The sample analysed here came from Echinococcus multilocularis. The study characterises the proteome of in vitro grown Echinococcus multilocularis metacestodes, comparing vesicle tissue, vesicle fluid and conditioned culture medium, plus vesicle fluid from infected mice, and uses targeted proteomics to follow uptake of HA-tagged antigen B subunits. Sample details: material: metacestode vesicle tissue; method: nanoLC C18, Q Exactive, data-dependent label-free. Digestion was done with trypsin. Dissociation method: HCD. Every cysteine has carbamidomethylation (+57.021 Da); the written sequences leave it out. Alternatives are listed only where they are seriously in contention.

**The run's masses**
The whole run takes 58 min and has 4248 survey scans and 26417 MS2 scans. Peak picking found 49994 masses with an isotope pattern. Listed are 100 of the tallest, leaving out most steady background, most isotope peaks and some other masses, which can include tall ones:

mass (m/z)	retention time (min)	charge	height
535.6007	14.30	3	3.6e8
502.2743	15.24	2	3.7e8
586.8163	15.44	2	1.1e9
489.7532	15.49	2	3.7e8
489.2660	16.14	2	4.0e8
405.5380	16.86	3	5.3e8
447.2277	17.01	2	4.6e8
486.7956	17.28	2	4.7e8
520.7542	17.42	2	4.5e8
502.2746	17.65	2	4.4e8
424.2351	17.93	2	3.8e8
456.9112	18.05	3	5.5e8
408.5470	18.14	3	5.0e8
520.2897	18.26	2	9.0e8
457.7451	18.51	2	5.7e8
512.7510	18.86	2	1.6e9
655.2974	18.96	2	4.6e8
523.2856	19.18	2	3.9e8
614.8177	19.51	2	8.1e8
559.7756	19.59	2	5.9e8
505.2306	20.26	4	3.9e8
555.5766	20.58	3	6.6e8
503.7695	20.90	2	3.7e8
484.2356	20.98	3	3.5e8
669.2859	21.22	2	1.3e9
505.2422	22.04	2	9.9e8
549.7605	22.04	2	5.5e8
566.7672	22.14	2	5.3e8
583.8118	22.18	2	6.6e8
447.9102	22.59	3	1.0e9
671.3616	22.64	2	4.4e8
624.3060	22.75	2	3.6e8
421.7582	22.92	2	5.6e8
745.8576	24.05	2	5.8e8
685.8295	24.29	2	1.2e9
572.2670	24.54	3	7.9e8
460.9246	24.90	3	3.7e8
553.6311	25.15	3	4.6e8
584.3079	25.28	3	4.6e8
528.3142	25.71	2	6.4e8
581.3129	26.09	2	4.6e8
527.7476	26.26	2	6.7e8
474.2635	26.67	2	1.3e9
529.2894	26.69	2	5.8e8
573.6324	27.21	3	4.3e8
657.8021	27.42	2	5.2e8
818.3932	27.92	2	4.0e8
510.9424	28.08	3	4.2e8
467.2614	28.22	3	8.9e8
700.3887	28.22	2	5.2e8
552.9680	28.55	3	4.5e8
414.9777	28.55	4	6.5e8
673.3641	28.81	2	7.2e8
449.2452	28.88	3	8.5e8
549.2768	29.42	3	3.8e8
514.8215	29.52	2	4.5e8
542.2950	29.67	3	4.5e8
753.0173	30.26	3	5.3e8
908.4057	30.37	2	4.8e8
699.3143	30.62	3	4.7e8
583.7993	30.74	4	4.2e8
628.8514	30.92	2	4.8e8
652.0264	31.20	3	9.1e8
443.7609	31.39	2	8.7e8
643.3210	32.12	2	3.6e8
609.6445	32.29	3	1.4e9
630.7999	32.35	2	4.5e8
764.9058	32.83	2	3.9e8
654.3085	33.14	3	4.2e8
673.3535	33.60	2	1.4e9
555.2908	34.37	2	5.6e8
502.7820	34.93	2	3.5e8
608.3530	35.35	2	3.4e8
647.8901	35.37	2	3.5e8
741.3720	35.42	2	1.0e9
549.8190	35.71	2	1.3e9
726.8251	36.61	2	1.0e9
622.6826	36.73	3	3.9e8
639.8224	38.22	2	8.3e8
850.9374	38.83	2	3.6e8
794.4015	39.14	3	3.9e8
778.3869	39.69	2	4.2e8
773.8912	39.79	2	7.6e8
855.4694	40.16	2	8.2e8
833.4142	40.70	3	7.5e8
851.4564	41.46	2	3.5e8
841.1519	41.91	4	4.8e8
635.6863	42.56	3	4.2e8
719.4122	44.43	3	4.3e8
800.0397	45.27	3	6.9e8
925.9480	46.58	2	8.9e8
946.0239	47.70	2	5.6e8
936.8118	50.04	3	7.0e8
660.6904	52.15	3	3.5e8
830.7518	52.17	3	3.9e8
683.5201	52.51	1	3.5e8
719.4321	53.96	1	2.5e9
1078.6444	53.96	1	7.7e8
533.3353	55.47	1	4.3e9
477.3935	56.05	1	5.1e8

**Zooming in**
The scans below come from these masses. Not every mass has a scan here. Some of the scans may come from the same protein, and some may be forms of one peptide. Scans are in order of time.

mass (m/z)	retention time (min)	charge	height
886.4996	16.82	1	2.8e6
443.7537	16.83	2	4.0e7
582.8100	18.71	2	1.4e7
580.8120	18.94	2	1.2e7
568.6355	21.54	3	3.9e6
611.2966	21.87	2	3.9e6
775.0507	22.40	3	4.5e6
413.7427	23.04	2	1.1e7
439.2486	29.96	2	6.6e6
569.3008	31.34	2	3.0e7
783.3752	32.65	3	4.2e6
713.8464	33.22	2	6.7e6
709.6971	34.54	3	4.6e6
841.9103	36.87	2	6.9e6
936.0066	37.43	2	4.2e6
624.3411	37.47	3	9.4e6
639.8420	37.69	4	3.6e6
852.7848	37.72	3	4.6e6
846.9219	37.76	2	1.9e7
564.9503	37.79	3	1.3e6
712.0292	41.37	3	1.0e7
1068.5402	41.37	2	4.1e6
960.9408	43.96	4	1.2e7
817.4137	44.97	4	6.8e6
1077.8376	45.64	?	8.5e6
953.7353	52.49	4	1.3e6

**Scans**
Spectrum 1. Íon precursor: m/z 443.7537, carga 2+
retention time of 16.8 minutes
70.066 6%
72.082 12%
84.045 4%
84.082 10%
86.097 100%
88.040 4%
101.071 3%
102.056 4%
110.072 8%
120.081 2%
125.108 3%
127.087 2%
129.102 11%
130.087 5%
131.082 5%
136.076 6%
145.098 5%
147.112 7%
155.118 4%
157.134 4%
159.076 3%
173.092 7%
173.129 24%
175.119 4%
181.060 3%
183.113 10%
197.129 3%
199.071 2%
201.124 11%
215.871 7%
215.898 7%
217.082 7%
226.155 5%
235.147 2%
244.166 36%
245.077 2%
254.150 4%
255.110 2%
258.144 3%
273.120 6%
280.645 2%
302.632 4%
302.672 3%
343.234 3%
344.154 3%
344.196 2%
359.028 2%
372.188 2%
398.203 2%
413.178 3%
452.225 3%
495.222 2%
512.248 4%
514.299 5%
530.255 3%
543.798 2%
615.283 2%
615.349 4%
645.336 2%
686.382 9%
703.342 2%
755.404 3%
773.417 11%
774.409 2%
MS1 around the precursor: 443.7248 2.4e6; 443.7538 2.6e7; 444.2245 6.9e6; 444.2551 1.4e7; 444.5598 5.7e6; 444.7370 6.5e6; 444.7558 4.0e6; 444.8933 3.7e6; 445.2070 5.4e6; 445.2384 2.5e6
Peptide candidates:
1) LSATGNVPK [0.99]
Ion assignments: 70.066: immonium P | 72.082: immonium V | 84.082: immonium K-NH3 | 86.097: immonium L/I | 129.102: y1-H2O+ | 130.087: y1-NH3+ | 131.082: SA-CO internal | 145.098: AT-CO internal | 147.112: y1+ | 159.076: SA internal | 173.092: AT internal | 173.129: a2+ | 183.113: b2-H2O+ | 197.129: VP internal | 201.124: b2+ | 226.155: y2-H2O+ | 244.166: y2+ | 254.150: b3-H2O+ | 255.110: TGN-H2O internal | 273.120: TGN internal | 343.234: y3+ | 344.154: ATGN internal | 372.188: TGNV internal | 514.299: y5+ | 615.349: y6+ | 686.382: y7+ | 755.404: y8-H2O+ | 773.417: y8+

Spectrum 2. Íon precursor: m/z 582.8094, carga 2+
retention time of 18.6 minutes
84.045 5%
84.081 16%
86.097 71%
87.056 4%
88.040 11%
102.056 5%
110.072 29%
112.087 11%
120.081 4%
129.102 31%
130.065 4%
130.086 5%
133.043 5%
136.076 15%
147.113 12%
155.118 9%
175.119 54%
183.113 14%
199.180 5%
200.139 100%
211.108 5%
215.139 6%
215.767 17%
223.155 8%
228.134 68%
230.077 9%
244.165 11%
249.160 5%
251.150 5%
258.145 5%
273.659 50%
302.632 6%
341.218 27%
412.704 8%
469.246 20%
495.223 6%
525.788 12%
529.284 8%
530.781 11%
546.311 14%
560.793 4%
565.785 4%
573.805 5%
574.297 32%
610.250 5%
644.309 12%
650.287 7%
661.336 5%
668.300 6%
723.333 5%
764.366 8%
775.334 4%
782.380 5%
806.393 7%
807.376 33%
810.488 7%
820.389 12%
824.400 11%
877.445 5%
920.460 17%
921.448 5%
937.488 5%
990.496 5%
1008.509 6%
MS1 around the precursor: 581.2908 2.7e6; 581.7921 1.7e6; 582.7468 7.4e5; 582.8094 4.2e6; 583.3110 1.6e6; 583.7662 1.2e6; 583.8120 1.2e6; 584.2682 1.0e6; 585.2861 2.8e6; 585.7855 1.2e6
Peptide candidates:
1) NLIYDNTRR [0.99]
Ion assignments: 86.097: immonium L/I | 87.056: a1+ | 88.040: immonium D | 112.087: immonium R-NH3 | 136.076: immonium Y | 175.119: y1+ | 200.139: a2+ | 211.108: b2-NH3+ | 228.134: b2+ | 230.077: DN internal | 273.659: y4++ | 341.218: b3+ | 412.704: y6++ | 469.246: y7++ | 525.788: y8++ | 529.284: y4-NH3+ | 546.311: y4+ | 573.805: p-H2O++ | 574.297: p-NH3++ | 644.309: y5-NH3+ | 661.336: y5+ | 806.393: y6-H2O+ | 807.376: y6-NH3+ | 824.400: y6+ | 920.460: y7-NH3+ | 937.488: y7+ | 990.496: b8+

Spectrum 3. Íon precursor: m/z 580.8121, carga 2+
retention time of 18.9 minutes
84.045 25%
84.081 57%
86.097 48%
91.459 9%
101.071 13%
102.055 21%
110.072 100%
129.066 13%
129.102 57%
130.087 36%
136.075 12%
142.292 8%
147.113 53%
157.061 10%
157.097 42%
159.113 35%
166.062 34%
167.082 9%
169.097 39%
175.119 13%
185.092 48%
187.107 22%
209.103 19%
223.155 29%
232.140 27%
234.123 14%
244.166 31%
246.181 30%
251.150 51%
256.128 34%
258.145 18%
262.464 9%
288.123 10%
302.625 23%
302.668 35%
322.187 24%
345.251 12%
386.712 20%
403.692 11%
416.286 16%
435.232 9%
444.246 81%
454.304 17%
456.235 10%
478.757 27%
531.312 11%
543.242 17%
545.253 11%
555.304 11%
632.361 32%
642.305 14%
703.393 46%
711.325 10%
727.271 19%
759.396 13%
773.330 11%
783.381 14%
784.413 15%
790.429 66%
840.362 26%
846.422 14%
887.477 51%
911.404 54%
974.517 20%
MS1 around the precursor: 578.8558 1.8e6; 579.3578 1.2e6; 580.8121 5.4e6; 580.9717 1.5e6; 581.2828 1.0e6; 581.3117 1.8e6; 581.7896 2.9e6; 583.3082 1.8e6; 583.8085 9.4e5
Peptide candidates:
1) VSSPSATDAVVK [0.99]
Ion assignments: 84.081: immonium K-NH3 | 129.102: y1-H2O+ | 130.087: y1-NH3+ | 147.113: y1+ | 159.113: a2+ | 169.097: b2-H2O+ | 187.107: b2+ | 246.181: y2+ | 256.128: b3-H2O+ | 345.251: y3+ | 386.712: y8-H2O++ | 416.286: y4+ | 444.246: y9++ | 478.757: y10-H2O++ | 531.312: y5+ | 543.242: PSATDA internal | 632.361: y6+ | 703.393: y7+ | 790.429: y8+ | 887.477: y9+ | 974.517: y10+

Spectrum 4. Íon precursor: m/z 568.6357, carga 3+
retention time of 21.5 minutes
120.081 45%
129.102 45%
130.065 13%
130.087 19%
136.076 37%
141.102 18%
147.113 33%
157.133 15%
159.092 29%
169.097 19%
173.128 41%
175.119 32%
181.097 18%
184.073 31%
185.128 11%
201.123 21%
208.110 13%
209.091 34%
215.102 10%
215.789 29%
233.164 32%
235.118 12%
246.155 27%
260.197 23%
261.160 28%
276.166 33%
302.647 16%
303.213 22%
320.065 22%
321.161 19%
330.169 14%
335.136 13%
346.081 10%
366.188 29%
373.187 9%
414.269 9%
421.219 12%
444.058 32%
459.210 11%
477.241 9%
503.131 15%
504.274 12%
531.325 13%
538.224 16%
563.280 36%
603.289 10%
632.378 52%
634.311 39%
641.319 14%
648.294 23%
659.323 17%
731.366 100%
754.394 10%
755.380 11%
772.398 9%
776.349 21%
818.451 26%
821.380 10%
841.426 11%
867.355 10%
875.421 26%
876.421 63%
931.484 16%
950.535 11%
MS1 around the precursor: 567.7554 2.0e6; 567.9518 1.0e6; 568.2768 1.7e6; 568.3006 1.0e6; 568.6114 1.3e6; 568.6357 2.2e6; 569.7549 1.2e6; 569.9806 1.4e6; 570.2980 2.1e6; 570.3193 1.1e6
Peptide candidates:
1) LSPHSHISLPASTEAR picked at isotope +1 [0.99]
Ion assignments: 173.128: a2+ | 175.119: y1+ | 201.123: b2+ | 246.155: y2+ | 321.161: b6-H2O++ | 330.169: b6++ | 366.188: y7++ | 421.219: b8-H2O++ | 459.210: PHSH internal | 563.280: y5+ | 634.311: y6+ | 641.319: b6-H2O+ | 659.323: b6+ | 731.366: y7+ | 754.394: b7-H2O+ | 772.398: b7+ | 841.426: b8-H2O+ | 931.484: y9+

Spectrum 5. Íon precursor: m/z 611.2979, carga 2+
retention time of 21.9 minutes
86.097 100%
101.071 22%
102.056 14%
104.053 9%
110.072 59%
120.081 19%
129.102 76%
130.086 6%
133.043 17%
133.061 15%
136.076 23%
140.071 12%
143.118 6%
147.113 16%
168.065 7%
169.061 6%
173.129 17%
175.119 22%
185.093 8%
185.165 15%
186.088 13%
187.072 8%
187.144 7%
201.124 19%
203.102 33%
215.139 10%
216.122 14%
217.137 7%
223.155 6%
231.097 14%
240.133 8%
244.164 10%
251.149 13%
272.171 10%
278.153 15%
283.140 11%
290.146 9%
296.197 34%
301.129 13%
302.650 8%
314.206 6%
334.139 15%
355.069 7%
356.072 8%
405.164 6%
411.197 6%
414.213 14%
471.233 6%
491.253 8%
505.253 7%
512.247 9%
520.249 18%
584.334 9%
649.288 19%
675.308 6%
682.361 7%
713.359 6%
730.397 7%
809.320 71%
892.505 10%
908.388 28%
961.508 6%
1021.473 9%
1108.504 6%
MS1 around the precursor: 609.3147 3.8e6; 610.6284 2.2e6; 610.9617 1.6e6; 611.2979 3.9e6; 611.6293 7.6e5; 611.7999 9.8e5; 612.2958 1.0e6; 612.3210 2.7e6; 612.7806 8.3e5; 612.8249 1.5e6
Peptide candidates:
1) LSLVCESNSGR [0.99]
Ion assignments: 86.097: immonium L/I | 102.056: immonium E | 133.043: immonium C(cam) | 173.129: a2+ | 175.119: y1+ | 201.124: b2+ | 296.197: b3-H2O+ | 314.206: b3+ | 405.164: y7++ | 520.249: y5+ | 649.288: y6+ | 809.320: y7+ | 908.388: y8+ | 1021.473: y9+ | 1108.504: y10+

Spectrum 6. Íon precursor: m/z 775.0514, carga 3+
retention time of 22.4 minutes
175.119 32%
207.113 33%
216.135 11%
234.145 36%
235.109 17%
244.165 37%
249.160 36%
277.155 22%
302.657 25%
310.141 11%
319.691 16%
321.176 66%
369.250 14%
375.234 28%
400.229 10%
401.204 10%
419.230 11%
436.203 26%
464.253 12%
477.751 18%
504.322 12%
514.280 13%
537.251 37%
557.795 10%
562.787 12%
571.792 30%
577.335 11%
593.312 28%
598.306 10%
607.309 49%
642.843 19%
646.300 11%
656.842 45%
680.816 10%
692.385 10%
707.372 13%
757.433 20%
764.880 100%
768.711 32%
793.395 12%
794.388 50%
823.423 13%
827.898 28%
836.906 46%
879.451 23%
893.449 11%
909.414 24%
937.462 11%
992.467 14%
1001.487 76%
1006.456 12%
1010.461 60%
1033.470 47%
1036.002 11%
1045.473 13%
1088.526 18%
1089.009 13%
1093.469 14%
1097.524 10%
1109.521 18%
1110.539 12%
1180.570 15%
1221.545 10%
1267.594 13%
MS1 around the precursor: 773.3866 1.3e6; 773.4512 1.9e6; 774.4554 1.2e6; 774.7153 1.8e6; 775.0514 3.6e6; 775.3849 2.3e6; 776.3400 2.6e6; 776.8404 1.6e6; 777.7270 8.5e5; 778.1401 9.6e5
Peptide candidates:
1) RRPVEAMNTSAVTDGSITDSSK picked at isotope +1 [0.99]
Ion assignments: 216.135: y2-H2O+ | 234.145: y2+ | 319.691: b5++ | 321.176: y3+ | 436.203: y4+ | 477.751: b8++ | 537.251: y5+ | 562.787: b10-H2O++ | 571.792: b10++ | 598.306: b11-H2O++ | 607.309: b11++ | 656.842: b12++ | 692.385: b6-NH3+ | 707.372: b13++ | 764.880: b14++ | 768.711: p-H2O+++ | 793.395: b15++ | 794.388: y8+ | 823.423: b7-NH3+ | 827.898: b16-H2O++ | 836.906: b16++ | 893.449: b17++ | 909.414: y9+ | 937.462: b8-NH3+ | 1001.487: b19++ | 1010.461: y10+ | 1036.002: b20-H2O++ | 1088.526: b21++ | 1109.521: y11+ | 1180.570: y12+ | 1267.594: y13+

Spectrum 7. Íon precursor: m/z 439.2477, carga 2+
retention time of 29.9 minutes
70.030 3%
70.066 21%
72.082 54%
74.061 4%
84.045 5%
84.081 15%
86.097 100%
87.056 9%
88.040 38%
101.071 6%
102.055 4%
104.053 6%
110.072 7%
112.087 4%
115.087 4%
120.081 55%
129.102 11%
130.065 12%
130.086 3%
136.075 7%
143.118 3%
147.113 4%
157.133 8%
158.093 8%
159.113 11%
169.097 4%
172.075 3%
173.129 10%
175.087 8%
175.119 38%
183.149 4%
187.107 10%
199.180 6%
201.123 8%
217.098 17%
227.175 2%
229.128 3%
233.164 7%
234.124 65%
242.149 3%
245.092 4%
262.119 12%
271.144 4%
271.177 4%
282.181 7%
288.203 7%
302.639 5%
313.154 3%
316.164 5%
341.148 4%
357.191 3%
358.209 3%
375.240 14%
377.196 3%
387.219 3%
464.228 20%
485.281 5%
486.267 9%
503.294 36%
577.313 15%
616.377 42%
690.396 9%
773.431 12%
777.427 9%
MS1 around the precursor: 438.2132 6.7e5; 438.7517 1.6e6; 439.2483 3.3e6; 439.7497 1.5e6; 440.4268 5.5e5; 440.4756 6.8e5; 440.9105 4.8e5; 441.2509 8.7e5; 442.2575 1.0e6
Peptide candidates:
1) NFLQSLR [0.99]
Ion assignments: 84.045: immonium Q-NH3 | 86.097: immonium L/I | 87.056: a1+ | 101.071: immonium Q | 112.087: immonium R-NH3 | 120.081: immonium F | 158.093: y1-NH3+ | 173.129: SL-CO internal | 175.119: y1+ | 201.123: SL internal | 234.124: a2+ | 242.149: LQ internal | 245.092: b2-NH3+ | 262.119: b2+ | 271.177: y2-NH3+ | 288.203: y2+ | 357.191: b3-H2O+ | 358.209: y3-NH3+ | 485.281: y4-H2O+ | 486.267: y4-NH3+ | 503.294: y4+ | 616.377: y5+

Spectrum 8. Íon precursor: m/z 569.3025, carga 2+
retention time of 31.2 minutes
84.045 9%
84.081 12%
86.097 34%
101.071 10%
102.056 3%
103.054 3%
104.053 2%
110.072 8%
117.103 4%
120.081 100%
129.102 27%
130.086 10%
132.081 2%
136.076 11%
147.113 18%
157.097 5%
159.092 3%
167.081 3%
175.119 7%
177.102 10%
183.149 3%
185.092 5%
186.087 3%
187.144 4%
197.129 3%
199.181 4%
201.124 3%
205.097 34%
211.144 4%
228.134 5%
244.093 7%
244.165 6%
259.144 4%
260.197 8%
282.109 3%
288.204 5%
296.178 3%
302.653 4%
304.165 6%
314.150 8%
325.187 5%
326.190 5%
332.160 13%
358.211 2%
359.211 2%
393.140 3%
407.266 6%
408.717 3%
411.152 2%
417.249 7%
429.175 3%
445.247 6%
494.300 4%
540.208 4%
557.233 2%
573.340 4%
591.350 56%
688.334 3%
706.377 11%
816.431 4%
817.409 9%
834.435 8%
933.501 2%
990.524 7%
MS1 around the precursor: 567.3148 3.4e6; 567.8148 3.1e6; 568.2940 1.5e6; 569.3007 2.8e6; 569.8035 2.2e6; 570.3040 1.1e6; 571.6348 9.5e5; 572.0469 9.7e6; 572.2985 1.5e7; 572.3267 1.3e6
Peptide candidates:
1) FGVQDPSFIK [0.99]
Ion assignments: 84.045: immonium Q-NH3 | 84.081: immonium K-NH3 | 86.097: immonium L/I | 101.071: immonium Q | 120.081: immonium F | 129.102: y1-H2O+ | 130.086: y1-NH3+ | 147.113: y1+ | 157.097: GV internal | 167.081: PS-H2O internal | 177.102: a2+ | 185.092: PS internal | 205.097: b2+ | 228.134: VQ internal | 244.093: QD internal | 260.197: y2+ | 296.178: y5++ | 304.165: b3+ | 314.150: PSF-H2O internal | 332.160: PSF internal | 407.266: y3+ | 408.717: y7-H2O++ | 445.247: PSFI internal | 494.300: y4+ | 573.340: y5-H2O+ | 591.350: y5+ | 706.377: y6+ | 816.431: y7-H2O+ | 817.409: y7-NH3+ | 834.435: y7+ | 933.501: y8+ | 990.524: y9+

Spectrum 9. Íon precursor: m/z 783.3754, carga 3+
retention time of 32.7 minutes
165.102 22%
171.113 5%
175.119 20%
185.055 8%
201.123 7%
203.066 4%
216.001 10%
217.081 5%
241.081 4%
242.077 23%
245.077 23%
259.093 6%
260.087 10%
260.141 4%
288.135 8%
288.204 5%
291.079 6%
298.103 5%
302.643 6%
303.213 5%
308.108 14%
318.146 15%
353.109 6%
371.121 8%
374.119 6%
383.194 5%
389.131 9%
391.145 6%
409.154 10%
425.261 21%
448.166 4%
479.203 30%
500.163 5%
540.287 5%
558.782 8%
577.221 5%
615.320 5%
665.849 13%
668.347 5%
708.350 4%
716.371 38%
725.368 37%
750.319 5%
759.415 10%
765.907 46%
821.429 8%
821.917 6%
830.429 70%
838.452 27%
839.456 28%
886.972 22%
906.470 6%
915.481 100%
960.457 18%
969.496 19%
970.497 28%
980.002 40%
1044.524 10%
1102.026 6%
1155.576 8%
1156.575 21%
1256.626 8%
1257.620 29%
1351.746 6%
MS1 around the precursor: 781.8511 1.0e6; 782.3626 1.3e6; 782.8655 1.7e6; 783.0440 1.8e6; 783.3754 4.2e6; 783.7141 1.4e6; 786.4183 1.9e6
Peptide candidates:
1) GSDEEGLEVTTIRPLGVDCSGR picked at isotope +1 [0.99]
Ion assignments: 171.113: GL internal | 175.119: y1+ | 185.055: SD-H2O internal | 201.123: VT internal | 203.066: SD internal | 217.081: DE-CO internal | 241.081: EE-H2O internal | 242.077: b3-H2O+ | 245.077: DE internal | 259.093: EE internal | 260.087: b3+ | 371.121: b4-H2O+ | 374.119: DEE internal | 389.131: b4+ | 479.203: y4+ | 500.163: b5-H2O+ | 558.782: y10++ | 615.320: y11++ | 665.849: y12++ | 716.371: y13++ | 750.319: y7+ | 765.907: y14++ | 821.429: y15-H2O++ | 821.917: y15-NH3++ | 830.429: y15++ | 886.972: y16++ | 906.470: y17-H2O++ | 915.481: y17++ | 960.457: y9+ | 980.002: y18++ | 1044.524: y19++

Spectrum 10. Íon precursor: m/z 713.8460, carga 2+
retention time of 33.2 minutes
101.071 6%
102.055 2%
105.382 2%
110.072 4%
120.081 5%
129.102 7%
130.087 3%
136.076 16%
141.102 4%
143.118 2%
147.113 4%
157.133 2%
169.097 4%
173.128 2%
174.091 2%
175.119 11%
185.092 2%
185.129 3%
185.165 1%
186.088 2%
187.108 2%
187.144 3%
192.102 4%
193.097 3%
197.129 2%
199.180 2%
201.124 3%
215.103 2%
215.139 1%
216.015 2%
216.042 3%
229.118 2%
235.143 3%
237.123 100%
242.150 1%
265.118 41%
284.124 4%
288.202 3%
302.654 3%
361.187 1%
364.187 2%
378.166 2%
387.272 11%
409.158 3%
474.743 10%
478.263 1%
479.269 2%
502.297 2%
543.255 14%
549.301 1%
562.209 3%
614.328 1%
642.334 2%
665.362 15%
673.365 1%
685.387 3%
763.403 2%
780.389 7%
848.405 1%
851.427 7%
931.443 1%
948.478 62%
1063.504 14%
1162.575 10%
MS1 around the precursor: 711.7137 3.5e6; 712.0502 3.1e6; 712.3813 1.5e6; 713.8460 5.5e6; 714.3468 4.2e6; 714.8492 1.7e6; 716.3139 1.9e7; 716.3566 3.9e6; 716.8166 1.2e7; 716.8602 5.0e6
Peptide candidates:
1) TYVDPADYDVLR [0.99]
Ion assignments: 136.076: immonium Y | 141.102: PA-CO internal | 169.097: PA internal | 175.119: y1+ | 187.108: VD-CO internal | 215.103: VD internal | 237.123: a2+ | 265.118: b2+ | 284.124: DPA internal | 288.202: y2+ | 364.187: b3+ | 378.166: YVD internal | 387.272: y3+ | 474.743: y8++ | 502.297: y4+ | 665.362: y5+ | 780.389: y6+ | 851.427: y7+ | 948.478: y8+ | 1063.504: y9+ | 1162.575: y10+

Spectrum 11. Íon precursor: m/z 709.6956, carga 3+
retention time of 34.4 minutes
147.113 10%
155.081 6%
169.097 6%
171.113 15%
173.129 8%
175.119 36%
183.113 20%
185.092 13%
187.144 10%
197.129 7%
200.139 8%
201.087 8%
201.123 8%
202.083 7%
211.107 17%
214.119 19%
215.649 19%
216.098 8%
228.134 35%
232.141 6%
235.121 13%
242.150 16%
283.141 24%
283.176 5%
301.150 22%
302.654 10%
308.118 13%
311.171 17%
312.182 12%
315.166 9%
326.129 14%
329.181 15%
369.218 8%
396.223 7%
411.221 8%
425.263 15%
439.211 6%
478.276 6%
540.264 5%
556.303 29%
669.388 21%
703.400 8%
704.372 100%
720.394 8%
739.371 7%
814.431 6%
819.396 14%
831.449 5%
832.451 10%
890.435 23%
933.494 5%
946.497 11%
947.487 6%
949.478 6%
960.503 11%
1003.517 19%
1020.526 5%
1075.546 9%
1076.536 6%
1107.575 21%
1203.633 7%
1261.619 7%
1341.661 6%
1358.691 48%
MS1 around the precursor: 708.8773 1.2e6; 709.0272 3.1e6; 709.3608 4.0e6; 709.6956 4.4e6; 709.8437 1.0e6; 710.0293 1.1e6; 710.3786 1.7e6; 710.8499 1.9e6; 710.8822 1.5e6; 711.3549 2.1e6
Peptide candidates:
1) LNTIGMHPSVENYLMLHR picked at isotope +2 [0.99]
Ion assignments: 175.119: y1+ | 200.139: a2+ | 211.107: b2-NH3+ | 228.134: b2+ | 311.171: b3-H2O+ | 312.182: y2+ | 326.129: GMH internal | 329.181: b3+ | 425.263: y3+ | 439.211: IGMH internal | 556.303: y4+ | 669.388: y5+ | 739.371: y12-H2O++ | 832.451: y6+ | 890.435: y15-NH3++ | 946.497: y7+ | 949.478: y16++ | 1075.546: y8+ | 1341.661: y11-NH3+ | 1358.691: y11+

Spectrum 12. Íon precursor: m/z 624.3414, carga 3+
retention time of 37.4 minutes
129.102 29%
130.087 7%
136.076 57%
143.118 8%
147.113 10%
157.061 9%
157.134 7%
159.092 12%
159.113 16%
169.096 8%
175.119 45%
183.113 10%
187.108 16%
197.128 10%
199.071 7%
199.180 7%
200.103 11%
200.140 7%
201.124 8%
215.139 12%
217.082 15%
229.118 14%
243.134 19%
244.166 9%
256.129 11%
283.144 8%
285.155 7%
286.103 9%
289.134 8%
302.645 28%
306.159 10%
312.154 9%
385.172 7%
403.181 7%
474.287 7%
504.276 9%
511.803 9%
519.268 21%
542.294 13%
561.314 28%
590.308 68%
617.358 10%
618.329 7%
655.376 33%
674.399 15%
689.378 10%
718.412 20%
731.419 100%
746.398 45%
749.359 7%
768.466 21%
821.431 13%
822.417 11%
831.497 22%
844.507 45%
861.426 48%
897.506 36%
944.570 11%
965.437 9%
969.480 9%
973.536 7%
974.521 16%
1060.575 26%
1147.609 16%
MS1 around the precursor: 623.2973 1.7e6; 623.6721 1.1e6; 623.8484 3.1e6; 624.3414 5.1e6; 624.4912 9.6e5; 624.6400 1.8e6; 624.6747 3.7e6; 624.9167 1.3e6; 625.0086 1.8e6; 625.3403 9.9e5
Peptide candidates:
1) KANVEILEIDGVANVMR [0.99]
Ion assignments: 175.119: y1+ | 183.113: b2-NH3+ | 200.140: b2+ | 285.155: ANV internal | 289.134: y2-NH3+ | 306.159: y2+ | 519.268: y4+ | 542.294: b5+ | 590.308: y5+ | 655.376: b6+ | 689.378: y6+ | 746.398: y7+ | 768.466: b7+ | 861.426: y8+ | 897.506: b8+

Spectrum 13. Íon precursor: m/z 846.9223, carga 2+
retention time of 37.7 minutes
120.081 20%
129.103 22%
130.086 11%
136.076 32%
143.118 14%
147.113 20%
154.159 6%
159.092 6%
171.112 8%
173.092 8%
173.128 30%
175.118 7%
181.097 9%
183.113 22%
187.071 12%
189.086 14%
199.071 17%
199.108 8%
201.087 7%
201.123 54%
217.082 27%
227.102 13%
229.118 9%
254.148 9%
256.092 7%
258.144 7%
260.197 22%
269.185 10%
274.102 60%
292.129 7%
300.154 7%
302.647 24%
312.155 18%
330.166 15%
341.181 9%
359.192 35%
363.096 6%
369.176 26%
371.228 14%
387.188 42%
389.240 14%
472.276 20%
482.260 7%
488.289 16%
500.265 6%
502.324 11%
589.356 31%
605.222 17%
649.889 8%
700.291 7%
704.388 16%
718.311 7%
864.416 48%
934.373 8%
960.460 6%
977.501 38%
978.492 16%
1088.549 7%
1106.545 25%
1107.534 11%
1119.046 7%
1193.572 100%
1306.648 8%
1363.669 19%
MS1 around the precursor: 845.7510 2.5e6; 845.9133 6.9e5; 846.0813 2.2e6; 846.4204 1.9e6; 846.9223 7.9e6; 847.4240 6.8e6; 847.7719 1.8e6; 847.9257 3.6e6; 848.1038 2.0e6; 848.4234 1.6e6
Peptide candidates:
1) ISEGISELCDSLELK [0.99]
Ion assignments: 129.103: y1-H2O+ | 130.086: y1-NH3+ | 143.118: GI-CO internal | 147.113: y1+ | 171.112: GI internal | 173.128: a2+ | 183.113: b2-H2O+ | 187.071: EG internal | 189.086: SE-CO internal | 199.071: SE-H2O internal | 201.123: b2+ | 217.082: SE internal | 256.092: SEG-H2O internal | 258.144: GIS internal | 260.197: y2+ | 274.102: SEG internal | 300.154: EGI internal | 312.155: b3-H2O+ | 330.166: b3+ | 359.192: a4+ | 363.096: CDS internal | 369.176: b4-H2O+ | 371.228: y3-H2O+ | 387.188: b4+ | 389.240: y3+ | 472.276: a5+ | 482.260: b5-H2O+ | 500.265: b5+ | 502.324: y4+ | 589.356: y5+ | 704.388: y6+ | 864.416: y7+ | 960.460: y8-NH3+ | 977.501: y8+ | 1106.545: y9+ | 1193.572: y10+ | 1306.648: y11+ | 1363.669: y12+

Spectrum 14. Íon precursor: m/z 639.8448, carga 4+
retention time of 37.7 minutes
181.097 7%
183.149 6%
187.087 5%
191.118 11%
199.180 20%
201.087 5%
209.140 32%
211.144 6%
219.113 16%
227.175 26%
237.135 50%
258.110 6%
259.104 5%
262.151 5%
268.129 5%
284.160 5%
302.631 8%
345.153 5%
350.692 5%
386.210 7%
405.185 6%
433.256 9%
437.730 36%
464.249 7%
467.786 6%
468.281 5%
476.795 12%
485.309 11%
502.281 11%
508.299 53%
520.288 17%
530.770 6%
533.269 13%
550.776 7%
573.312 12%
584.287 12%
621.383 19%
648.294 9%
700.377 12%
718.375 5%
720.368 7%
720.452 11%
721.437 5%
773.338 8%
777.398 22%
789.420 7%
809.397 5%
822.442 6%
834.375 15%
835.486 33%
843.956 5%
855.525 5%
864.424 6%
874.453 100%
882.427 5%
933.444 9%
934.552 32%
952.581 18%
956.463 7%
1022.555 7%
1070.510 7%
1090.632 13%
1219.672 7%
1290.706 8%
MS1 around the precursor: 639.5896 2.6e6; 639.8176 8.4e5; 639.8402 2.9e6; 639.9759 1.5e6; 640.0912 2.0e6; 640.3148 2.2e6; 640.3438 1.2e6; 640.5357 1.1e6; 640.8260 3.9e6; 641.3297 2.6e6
Peptide candidates:
1) HVPVSPTASGNAFAEGVVDVLPVHR picked at isotope +1 [0.85]
2) none of these [0.15]
Ion assignments: 183.149: LP-CO internal | 191.118: AF-CO internal | 201.087: AE internal | 209.140: a2+ | 211.144: LP internal | 219.113: AF internal | 237.135: b2+ | 258.110: AEG internal | 259.104: SGN internal | 284.160: PVS internal | 350.692: b7-H2O++ | 386.210: b8-H2O++ | 433.256: b4+ | 467.786: y8++ | 502.281: b5-H2O+ | 508.299: y4+ | 520.288: b5+ | 550.776: b12-H2O++ | 621.383: y5+ | 700.377: b7-H2O+ | 718.375: b7+ | 720.452: y6+ | 789.420: b8+ | 835.486: y7+ | 934.552: y8+ | 1090.632: y10+ | 1219.672: y11+ | 1290.706: y12+

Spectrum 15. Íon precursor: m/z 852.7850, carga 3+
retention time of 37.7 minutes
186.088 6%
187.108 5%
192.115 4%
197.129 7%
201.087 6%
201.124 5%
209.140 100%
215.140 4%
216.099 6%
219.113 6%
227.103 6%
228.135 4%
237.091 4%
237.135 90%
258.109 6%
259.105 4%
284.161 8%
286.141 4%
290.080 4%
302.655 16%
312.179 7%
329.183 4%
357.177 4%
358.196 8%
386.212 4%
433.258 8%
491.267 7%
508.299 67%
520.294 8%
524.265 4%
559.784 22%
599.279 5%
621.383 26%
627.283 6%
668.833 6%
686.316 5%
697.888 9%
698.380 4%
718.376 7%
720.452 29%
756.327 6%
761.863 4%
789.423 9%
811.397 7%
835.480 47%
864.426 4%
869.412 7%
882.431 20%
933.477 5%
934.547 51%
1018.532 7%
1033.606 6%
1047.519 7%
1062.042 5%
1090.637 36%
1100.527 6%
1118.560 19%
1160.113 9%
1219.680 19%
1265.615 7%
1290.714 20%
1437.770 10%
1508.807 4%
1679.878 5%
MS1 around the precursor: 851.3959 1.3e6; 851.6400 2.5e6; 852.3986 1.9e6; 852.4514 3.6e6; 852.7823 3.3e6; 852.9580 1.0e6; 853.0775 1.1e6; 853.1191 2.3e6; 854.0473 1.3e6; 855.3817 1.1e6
Peptide candidates:
1) HVPVSPTASGNAFAEGVVDVLPVHR picked at isotope +1 [0.99]
Ion assignments: 186.088: NA internal | 187.108: VS internal | 197.129: VP internal | 201.087: AE internal | 209.140: a2+ | 216.099: ASG internal | 219.113: AF internal | 237.135: b2+ | 258.109: AEG internal | 259.105: SGN internal | 284.161: PVS internal | 286.141: SPT internal | 312.179: y2+ | 357.177: SPTA internal | 386.212: b8-H2O++ | 433.258: b4+ | 491.267: y4-NH3+ | 508.299: y4+ | 520.294: b5+ | 524.265: b11++ | 559.784: b12++ | 621.383: y5+ | 668.833: b14++ | 720.452: y6+ | 761.863: b16++ | 789.423: b8+ | 811.397: b17++ | 835.480: y7+ | 933.477: b10+ | 934.547: y8+ | 1018.532: y20++ | 1033.606: y9+ | 1047.519: b11+ | 1062.042: y21++ | 1090.637: y10+ | 1118.560: b12+ | 1160.113: y23++ | 1219.680: y11+ | 1265.615: b13+ | 1290.714: y12+ | 1437.770: y13+ | 1508.807: y14+ | 1679.878: y16+

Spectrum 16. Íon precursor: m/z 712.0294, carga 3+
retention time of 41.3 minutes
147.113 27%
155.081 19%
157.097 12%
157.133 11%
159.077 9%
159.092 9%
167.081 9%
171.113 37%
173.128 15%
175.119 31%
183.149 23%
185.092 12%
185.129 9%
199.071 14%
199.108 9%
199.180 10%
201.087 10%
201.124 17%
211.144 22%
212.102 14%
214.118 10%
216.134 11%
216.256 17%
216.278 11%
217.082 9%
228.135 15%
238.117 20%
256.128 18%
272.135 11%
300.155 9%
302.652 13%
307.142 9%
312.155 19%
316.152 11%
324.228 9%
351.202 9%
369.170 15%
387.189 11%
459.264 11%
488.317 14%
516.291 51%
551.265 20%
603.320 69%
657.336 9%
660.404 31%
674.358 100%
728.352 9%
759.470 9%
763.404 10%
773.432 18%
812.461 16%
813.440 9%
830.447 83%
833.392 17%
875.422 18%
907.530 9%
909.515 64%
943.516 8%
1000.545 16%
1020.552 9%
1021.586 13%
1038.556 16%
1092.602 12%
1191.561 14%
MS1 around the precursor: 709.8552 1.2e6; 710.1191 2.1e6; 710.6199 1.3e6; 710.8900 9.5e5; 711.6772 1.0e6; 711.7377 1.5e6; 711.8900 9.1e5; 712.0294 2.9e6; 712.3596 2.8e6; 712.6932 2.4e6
Peptide candidates:
1) VAESVQNFMQGLGVASGAVNR [0.99]
Ion assignments: 157.097: GV internal | 159.077: AS internal | 171.113: b2+ | 175.119: y1+ | 199.071: ES-H2O internal | 201.087: AE internal | 214.118: VN internal | 217.082: ES internal | 228.135: VQ internal | 272.135: y2-NH3+ | 300.155: b3+ | 316.152: ESV internal | 369.170: b4-H2O+ | 387.189: b4+ | 459.264: y4+ | 516.291: y5+ | 603.320: y6+ | 657.336: y7-NH3+ | 674.358: y7+ | 728.352: b7+ | 773.432: y8+ | 830.447: y9+ | 875.422: b8+ | 943.516: y10+ | 1000.545: y11+ | 1191.561: b11+

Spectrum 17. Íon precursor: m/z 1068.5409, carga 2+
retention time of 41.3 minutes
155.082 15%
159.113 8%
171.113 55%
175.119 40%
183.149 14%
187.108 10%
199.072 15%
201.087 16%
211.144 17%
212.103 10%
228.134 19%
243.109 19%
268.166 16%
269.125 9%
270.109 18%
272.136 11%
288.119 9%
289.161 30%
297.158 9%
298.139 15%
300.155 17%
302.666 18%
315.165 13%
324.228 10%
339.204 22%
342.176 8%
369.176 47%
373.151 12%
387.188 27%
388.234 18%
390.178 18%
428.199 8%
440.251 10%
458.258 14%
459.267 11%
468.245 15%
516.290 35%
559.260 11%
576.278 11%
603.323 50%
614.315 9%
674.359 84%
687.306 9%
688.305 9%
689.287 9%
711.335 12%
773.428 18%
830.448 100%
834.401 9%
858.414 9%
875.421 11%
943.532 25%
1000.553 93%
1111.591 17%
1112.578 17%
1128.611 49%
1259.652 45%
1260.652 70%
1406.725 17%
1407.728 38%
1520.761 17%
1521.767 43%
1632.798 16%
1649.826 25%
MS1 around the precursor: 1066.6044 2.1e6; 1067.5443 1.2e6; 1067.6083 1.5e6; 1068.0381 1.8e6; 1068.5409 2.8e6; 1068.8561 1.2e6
Peptide candidates:
1) VAESVQNFMQGLGVASGAVNR picked at isotope +2 [0.98]
Ion assignments: 159.113: SV-CO internal | 171.113: b2+ | 175.119: y1+ | 187.108: SV internal | 201.087: AE internal | 228.134: VQ internal | 243.109: QN internal | 270.109: AES-H2O internal | 272.136: y2-NH3+ | 288.119: AES internal | 289.161: y2+ | 297.158: SVQ-H2O internal | 300.155: b3+ | 315.165: SVQ internal | 342.176: VQN internal | 369.176: b4-H2O+ | 387.188: b4+ | 388.234: y3+ | 390.178: QNF internal | 459.267: y4+ | 468.245: b5-H2O+ | 516.290: y5+ | 603.323: y6+ | 614.315: b6+ | 674.359: y7+ | 711.335: b7-NH3+ | 773.428: y8+ | 830.448: y9+ | 875.421: b8+ | 943.532: y10+ | 1000.553: y11+ | 1111.591: y12-NH3+ | 1128.611: y12+ | 1259.652: y13+ | 1260.652: y13+ isotope | 1406.725: y14+ | 1407.728: y14+ isotope | 1520.761: y15+ | 1521.767: y15+ isotope

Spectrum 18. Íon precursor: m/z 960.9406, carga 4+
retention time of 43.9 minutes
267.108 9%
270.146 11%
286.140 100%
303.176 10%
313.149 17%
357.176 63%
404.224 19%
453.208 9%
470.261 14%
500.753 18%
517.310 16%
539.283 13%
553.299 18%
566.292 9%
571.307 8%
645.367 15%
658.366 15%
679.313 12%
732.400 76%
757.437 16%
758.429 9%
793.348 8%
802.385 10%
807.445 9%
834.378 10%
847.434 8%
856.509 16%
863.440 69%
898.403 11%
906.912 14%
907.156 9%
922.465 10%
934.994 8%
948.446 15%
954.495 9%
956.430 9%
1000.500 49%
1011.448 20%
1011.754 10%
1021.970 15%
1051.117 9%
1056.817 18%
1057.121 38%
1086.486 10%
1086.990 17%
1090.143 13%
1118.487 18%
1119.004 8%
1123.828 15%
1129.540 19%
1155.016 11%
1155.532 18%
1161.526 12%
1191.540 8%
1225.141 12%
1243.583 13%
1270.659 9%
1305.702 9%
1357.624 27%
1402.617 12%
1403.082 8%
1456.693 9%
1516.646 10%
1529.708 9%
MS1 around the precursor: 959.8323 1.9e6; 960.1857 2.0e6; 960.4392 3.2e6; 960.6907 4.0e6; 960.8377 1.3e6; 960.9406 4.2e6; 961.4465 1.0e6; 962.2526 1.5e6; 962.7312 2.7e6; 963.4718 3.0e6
Peptide candidates:
1) DVAALTVHDLGCN[+0.9840]YHEFYEFVNNEHMSQLTQR picked at isotope +2 [0.50]
2) DVAALTVHDLGCNYHEFYEFVNNEHMSQLTQR picked at isotope +3 [0.40]
Ion assignments (best match): 267.108: HE internal | 286.140: b3+ | 303.176: y2+ | 357.176: b4+ | 404.224: y3+ | 453.208: y11+++ | 470.261: b5+ | 500.753: y8++ | 517.310: y4+ | 553.299: b6-H2O+ | 571.307: b6+ | 645.367: y5+ | 679.313: y11++ | 732.400: y6+ | 802.385: y13++ | 807.445: b8+ | 834.378: b15++ | 863.440: y7+ | 906.912: y30++++ | 907.156: y30++++ isotope | 922.465: b9+ | 948.446: y15++ | 1000.500: y8+ | 1021.970: y16++ | 1057.121: y25+++ | 1086.486: y17++ | 1086.990: y17++ isotope | 1090.143: y26+++ | 1118.487: b19++ | 1123.828: y27+++ | 1129.540: y9+ | 1155.016: y18++ | 1161.526: y28+++ | 1243.583: y10+ | 1357.624: y11+ | 1456.693: y12+ | 1516.646: y24++

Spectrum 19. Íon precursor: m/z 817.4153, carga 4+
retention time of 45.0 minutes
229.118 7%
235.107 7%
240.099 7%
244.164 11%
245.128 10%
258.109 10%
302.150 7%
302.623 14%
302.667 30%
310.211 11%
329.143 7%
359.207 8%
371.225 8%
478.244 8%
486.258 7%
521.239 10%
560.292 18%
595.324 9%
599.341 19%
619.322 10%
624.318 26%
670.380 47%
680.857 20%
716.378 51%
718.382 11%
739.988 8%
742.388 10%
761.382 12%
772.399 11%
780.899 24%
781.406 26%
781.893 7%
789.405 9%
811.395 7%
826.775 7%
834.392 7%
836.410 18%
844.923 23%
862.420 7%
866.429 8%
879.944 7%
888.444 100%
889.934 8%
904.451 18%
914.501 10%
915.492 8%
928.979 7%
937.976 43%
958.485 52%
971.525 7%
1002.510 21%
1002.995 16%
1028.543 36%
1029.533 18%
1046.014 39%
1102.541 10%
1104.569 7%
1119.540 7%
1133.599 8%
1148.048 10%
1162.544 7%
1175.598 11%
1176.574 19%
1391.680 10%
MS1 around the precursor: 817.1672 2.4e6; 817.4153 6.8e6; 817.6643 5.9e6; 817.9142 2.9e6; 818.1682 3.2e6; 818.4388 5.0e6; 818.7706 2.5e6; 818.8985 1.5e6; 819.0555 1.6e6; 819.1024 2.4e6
Peptide candidates:
1) KLEDIAPFGGFSEVSQEALQFSCLPRPSR picked at isotope +1 [0.99]
Ion assignments: 229.118: DI internal | 235.107: FS internal | 240.099: QE-H2O internal | 245.128: y2-NH3+ | 258.109: QE internal | 302.150: PFG internal | 329.143: QEA internal | 359.207: y3+ | 371.225: b3+ | 478.244: y8-NH3++ | 486.258: b4+ | 560.292: y9++ | 595.324: y5-NH3+ | 599.341: b5+ | 624.318: y10++ | 670.380: b6+ | 680.857: y11++ | 716.378: y12++ | 772.399: y13-NH3++ | 780.899: y13++ | 781.406: y13++ isotope | 789.405: b15++ | 836.410: y14-NH3++ | 844.923: y14++ | 879.944: y15-NH3++ | 888.444: y15++ | 914.501: b8+ | 928.979: y16-H2O++ | 937.976: y16++ | 971.525: b9+ | 1002.510: y17++ | 1028.543: b10+ | 1046.014: y18++ | 1102.541: y9-NH3+ | 1119.540: y19++ | 1148.048: y20++ | 1175.598: b11+ | 1176.574: y21++ | 1391.680: b13+

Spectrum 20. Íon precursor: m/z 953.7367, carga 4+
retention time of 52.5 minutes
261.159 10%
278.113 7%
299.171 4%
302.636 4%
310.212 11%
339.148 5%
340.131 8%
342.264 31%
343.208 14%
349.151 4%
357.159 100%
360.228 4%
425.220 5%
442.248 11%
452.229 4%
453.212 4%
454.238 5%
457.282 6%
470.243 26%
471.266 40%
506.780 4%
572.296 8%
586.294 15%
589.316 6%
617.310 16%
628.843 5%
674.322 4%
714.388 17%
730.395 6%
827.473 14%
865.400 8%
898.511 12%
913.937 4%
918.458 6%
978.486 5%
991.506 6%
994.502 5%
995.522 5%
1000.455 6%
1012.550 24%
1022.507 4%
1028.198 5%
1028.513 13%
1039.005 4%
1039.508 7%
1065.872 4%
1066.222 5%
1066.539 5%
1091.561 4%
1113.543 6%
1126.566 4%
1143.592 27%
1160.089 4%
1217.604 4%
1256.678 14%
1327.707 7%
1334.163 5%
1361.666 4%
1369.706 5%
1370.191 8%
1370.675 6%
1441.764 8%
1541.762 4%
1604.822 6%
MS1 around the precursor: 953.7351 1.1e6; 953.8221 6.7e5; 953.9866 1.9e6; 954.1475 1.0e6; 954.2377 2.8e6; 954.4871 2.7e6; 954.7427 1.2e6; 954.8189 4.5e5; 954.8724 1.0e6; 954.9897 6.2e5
Peptide candidates:
1) CPVLFITGSVASFNHTVYTLYNALMNALKDQPAR [0.99]
Ion assignments: 261.159: LF internal | 278.113: YN internal | 299.171: NAL internal | 310.212: PVL internal | 339.148: b3-H2O+ | 343.208: y3+ | 349.151: SFN internal | 357.159: b3+ | 360.228: VLF internal | 442.248: a4+ | 452.229: b4-H2O+ | 454.238: y4-NH3+ | 457.282: PVLF internal | 470.243: b4+ | 471.266: y4+ | 506.780: y9++ | 572.296: y10++ | 586.294: y5+ | 589.316: a5+ | 617.310: b5+ | 628.843: y11++ | 714.388: y6+ | 730.395: b6+ | 827.473: y7+ | 898.511: y8+ | 991.506: y17++ | 994.502: y27+++ | 995.522: y9-NH3+ | 1012.550: y9+ | 1039.005: b19-H2O++ | 1039.508: b19-NH3++ | 1065.872: y29+++ | 1091.561: y19++ | 1126.566: y10-NH3+ | 1143.592: y10+ | 1160.089: y20++ | 1256.678: y11+ | 1327.707: y12+ | 1334.163: y23++ | 1441.764: y13+ | 1541.762: y28++ | 1604.822: y14+

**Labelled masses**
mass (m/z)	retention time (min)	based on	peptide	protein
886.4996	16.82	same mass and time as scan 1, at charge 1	LSATGNVPK	Ndr (A0A068YLB9)
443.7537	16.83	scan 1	LSATGNVPK	Ndr (A0A068YLB9)
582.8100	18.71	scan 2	NLIYDNTRR	Ndr (A0A068YLB9)
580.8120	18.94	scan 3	VSSPSATDAVVK	Expressed conserved protein (A0A087W0I5)
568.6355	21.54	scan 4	LSPHSHISLPASTEAR picked at isotope +1	Expressed conserved protein (A0A087W0I5)
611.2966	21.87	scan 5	LSLVCESNSGR	Expressed conserved protein (A0A087W0I5)
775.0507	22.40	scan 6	RRPVEAMNTSAVTDGSITDSSK picked at isotope +1	Expressed conserved protein (A0A087W0I5)
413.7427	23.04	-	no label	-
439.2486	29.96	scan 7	NFLQSLR	Ndr (A0A068YLB9)
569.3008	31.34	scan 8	FGVQDPSFIK	Ndr (A0A068YLB9)
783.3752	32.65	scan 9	GSDEEGLEVTTIRPLGVDCSGR picked at isotope +1	Expressed conserved protein (A0A087W0I5)
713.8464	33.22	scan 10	TYVDPADYDVLR	Expressed conserved protein (A0A087W0I5)
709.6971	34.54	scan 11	LNTIGMHPSVENYLMLHR picked at isotope +2	Ndr (A0A068YLB9)
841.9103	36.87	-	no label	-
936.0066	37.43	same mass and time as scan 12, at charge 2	KANVEILEIDGVANVMR	Ndr (A0A068YLB9)
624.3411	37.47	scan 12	KANVEILEIDGVANVMR	Ndr (A0A068YLB9)
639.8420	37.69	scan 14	HVPVSPTASGNAFAEGVVDVLPVHR picked at isotope +1	Expressed conserved protein (A0A087W0I5)
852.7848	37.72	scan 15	HVPVSPTASGNAFAEGVVDVLPVHR picked at isotope +1	Expressed conserved protein (A0A087W0I5)
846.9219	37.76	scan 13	ISEGISELCDSLELK	Ndr (A0A068YLB9)
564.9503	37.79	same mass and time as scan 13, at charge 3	ISEGISELCDSLELK	Ndr (A0A068YLB9)
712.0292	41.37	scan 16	VAESVQNFMQGLGVASGAVNR	Ndr (A0A068YLB9)
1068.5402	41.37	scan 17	VAESVQNFMQGLGVASGAVNR picked at isotope +2	Ndr (A0A068YLB9)
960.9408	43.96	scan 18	DVAALTVHDLGCN[+0.9840]YHEFYEFVNNEHMSQLTQR picked at isotope +2 (uncertain)	Ndr (A0A068YLB9)
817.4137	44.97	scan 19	KLEDIAPFGGFSEVSQEALQFSCLPRPSR picked at isotope +1	Expressed conserved protein (A0A087W0I5)
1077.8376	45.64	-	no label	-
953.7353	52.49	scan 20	CPVLFITGSVASFNHTVYTLYNALMNALKDQPAR	Ndr (A0A068YLB9)

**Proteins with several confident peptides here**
- Scans 1, 2, 7, 8, 11, 12, 13, 16, 17, 18 and 20: 10 peptides of Ndr (EmuJ_001065500, A0A068YLB9). These scans cover residues 32-63, 93-107, 160-187, 200-206, 236-286, 292-312, 314-322 and 341-349 of its 365 residues.
- Scans 3, 4, 5, 6, 9, 10, 14, 15 and 19: 8 peptides of Expressed conserved protein (EmuJ_000180300, A0A087W0I5). These scans cover residues 152-163, 184-212, 218-229, 249-270, 327-351, 431-441, 493-508 and 558-579 of its 605 residues.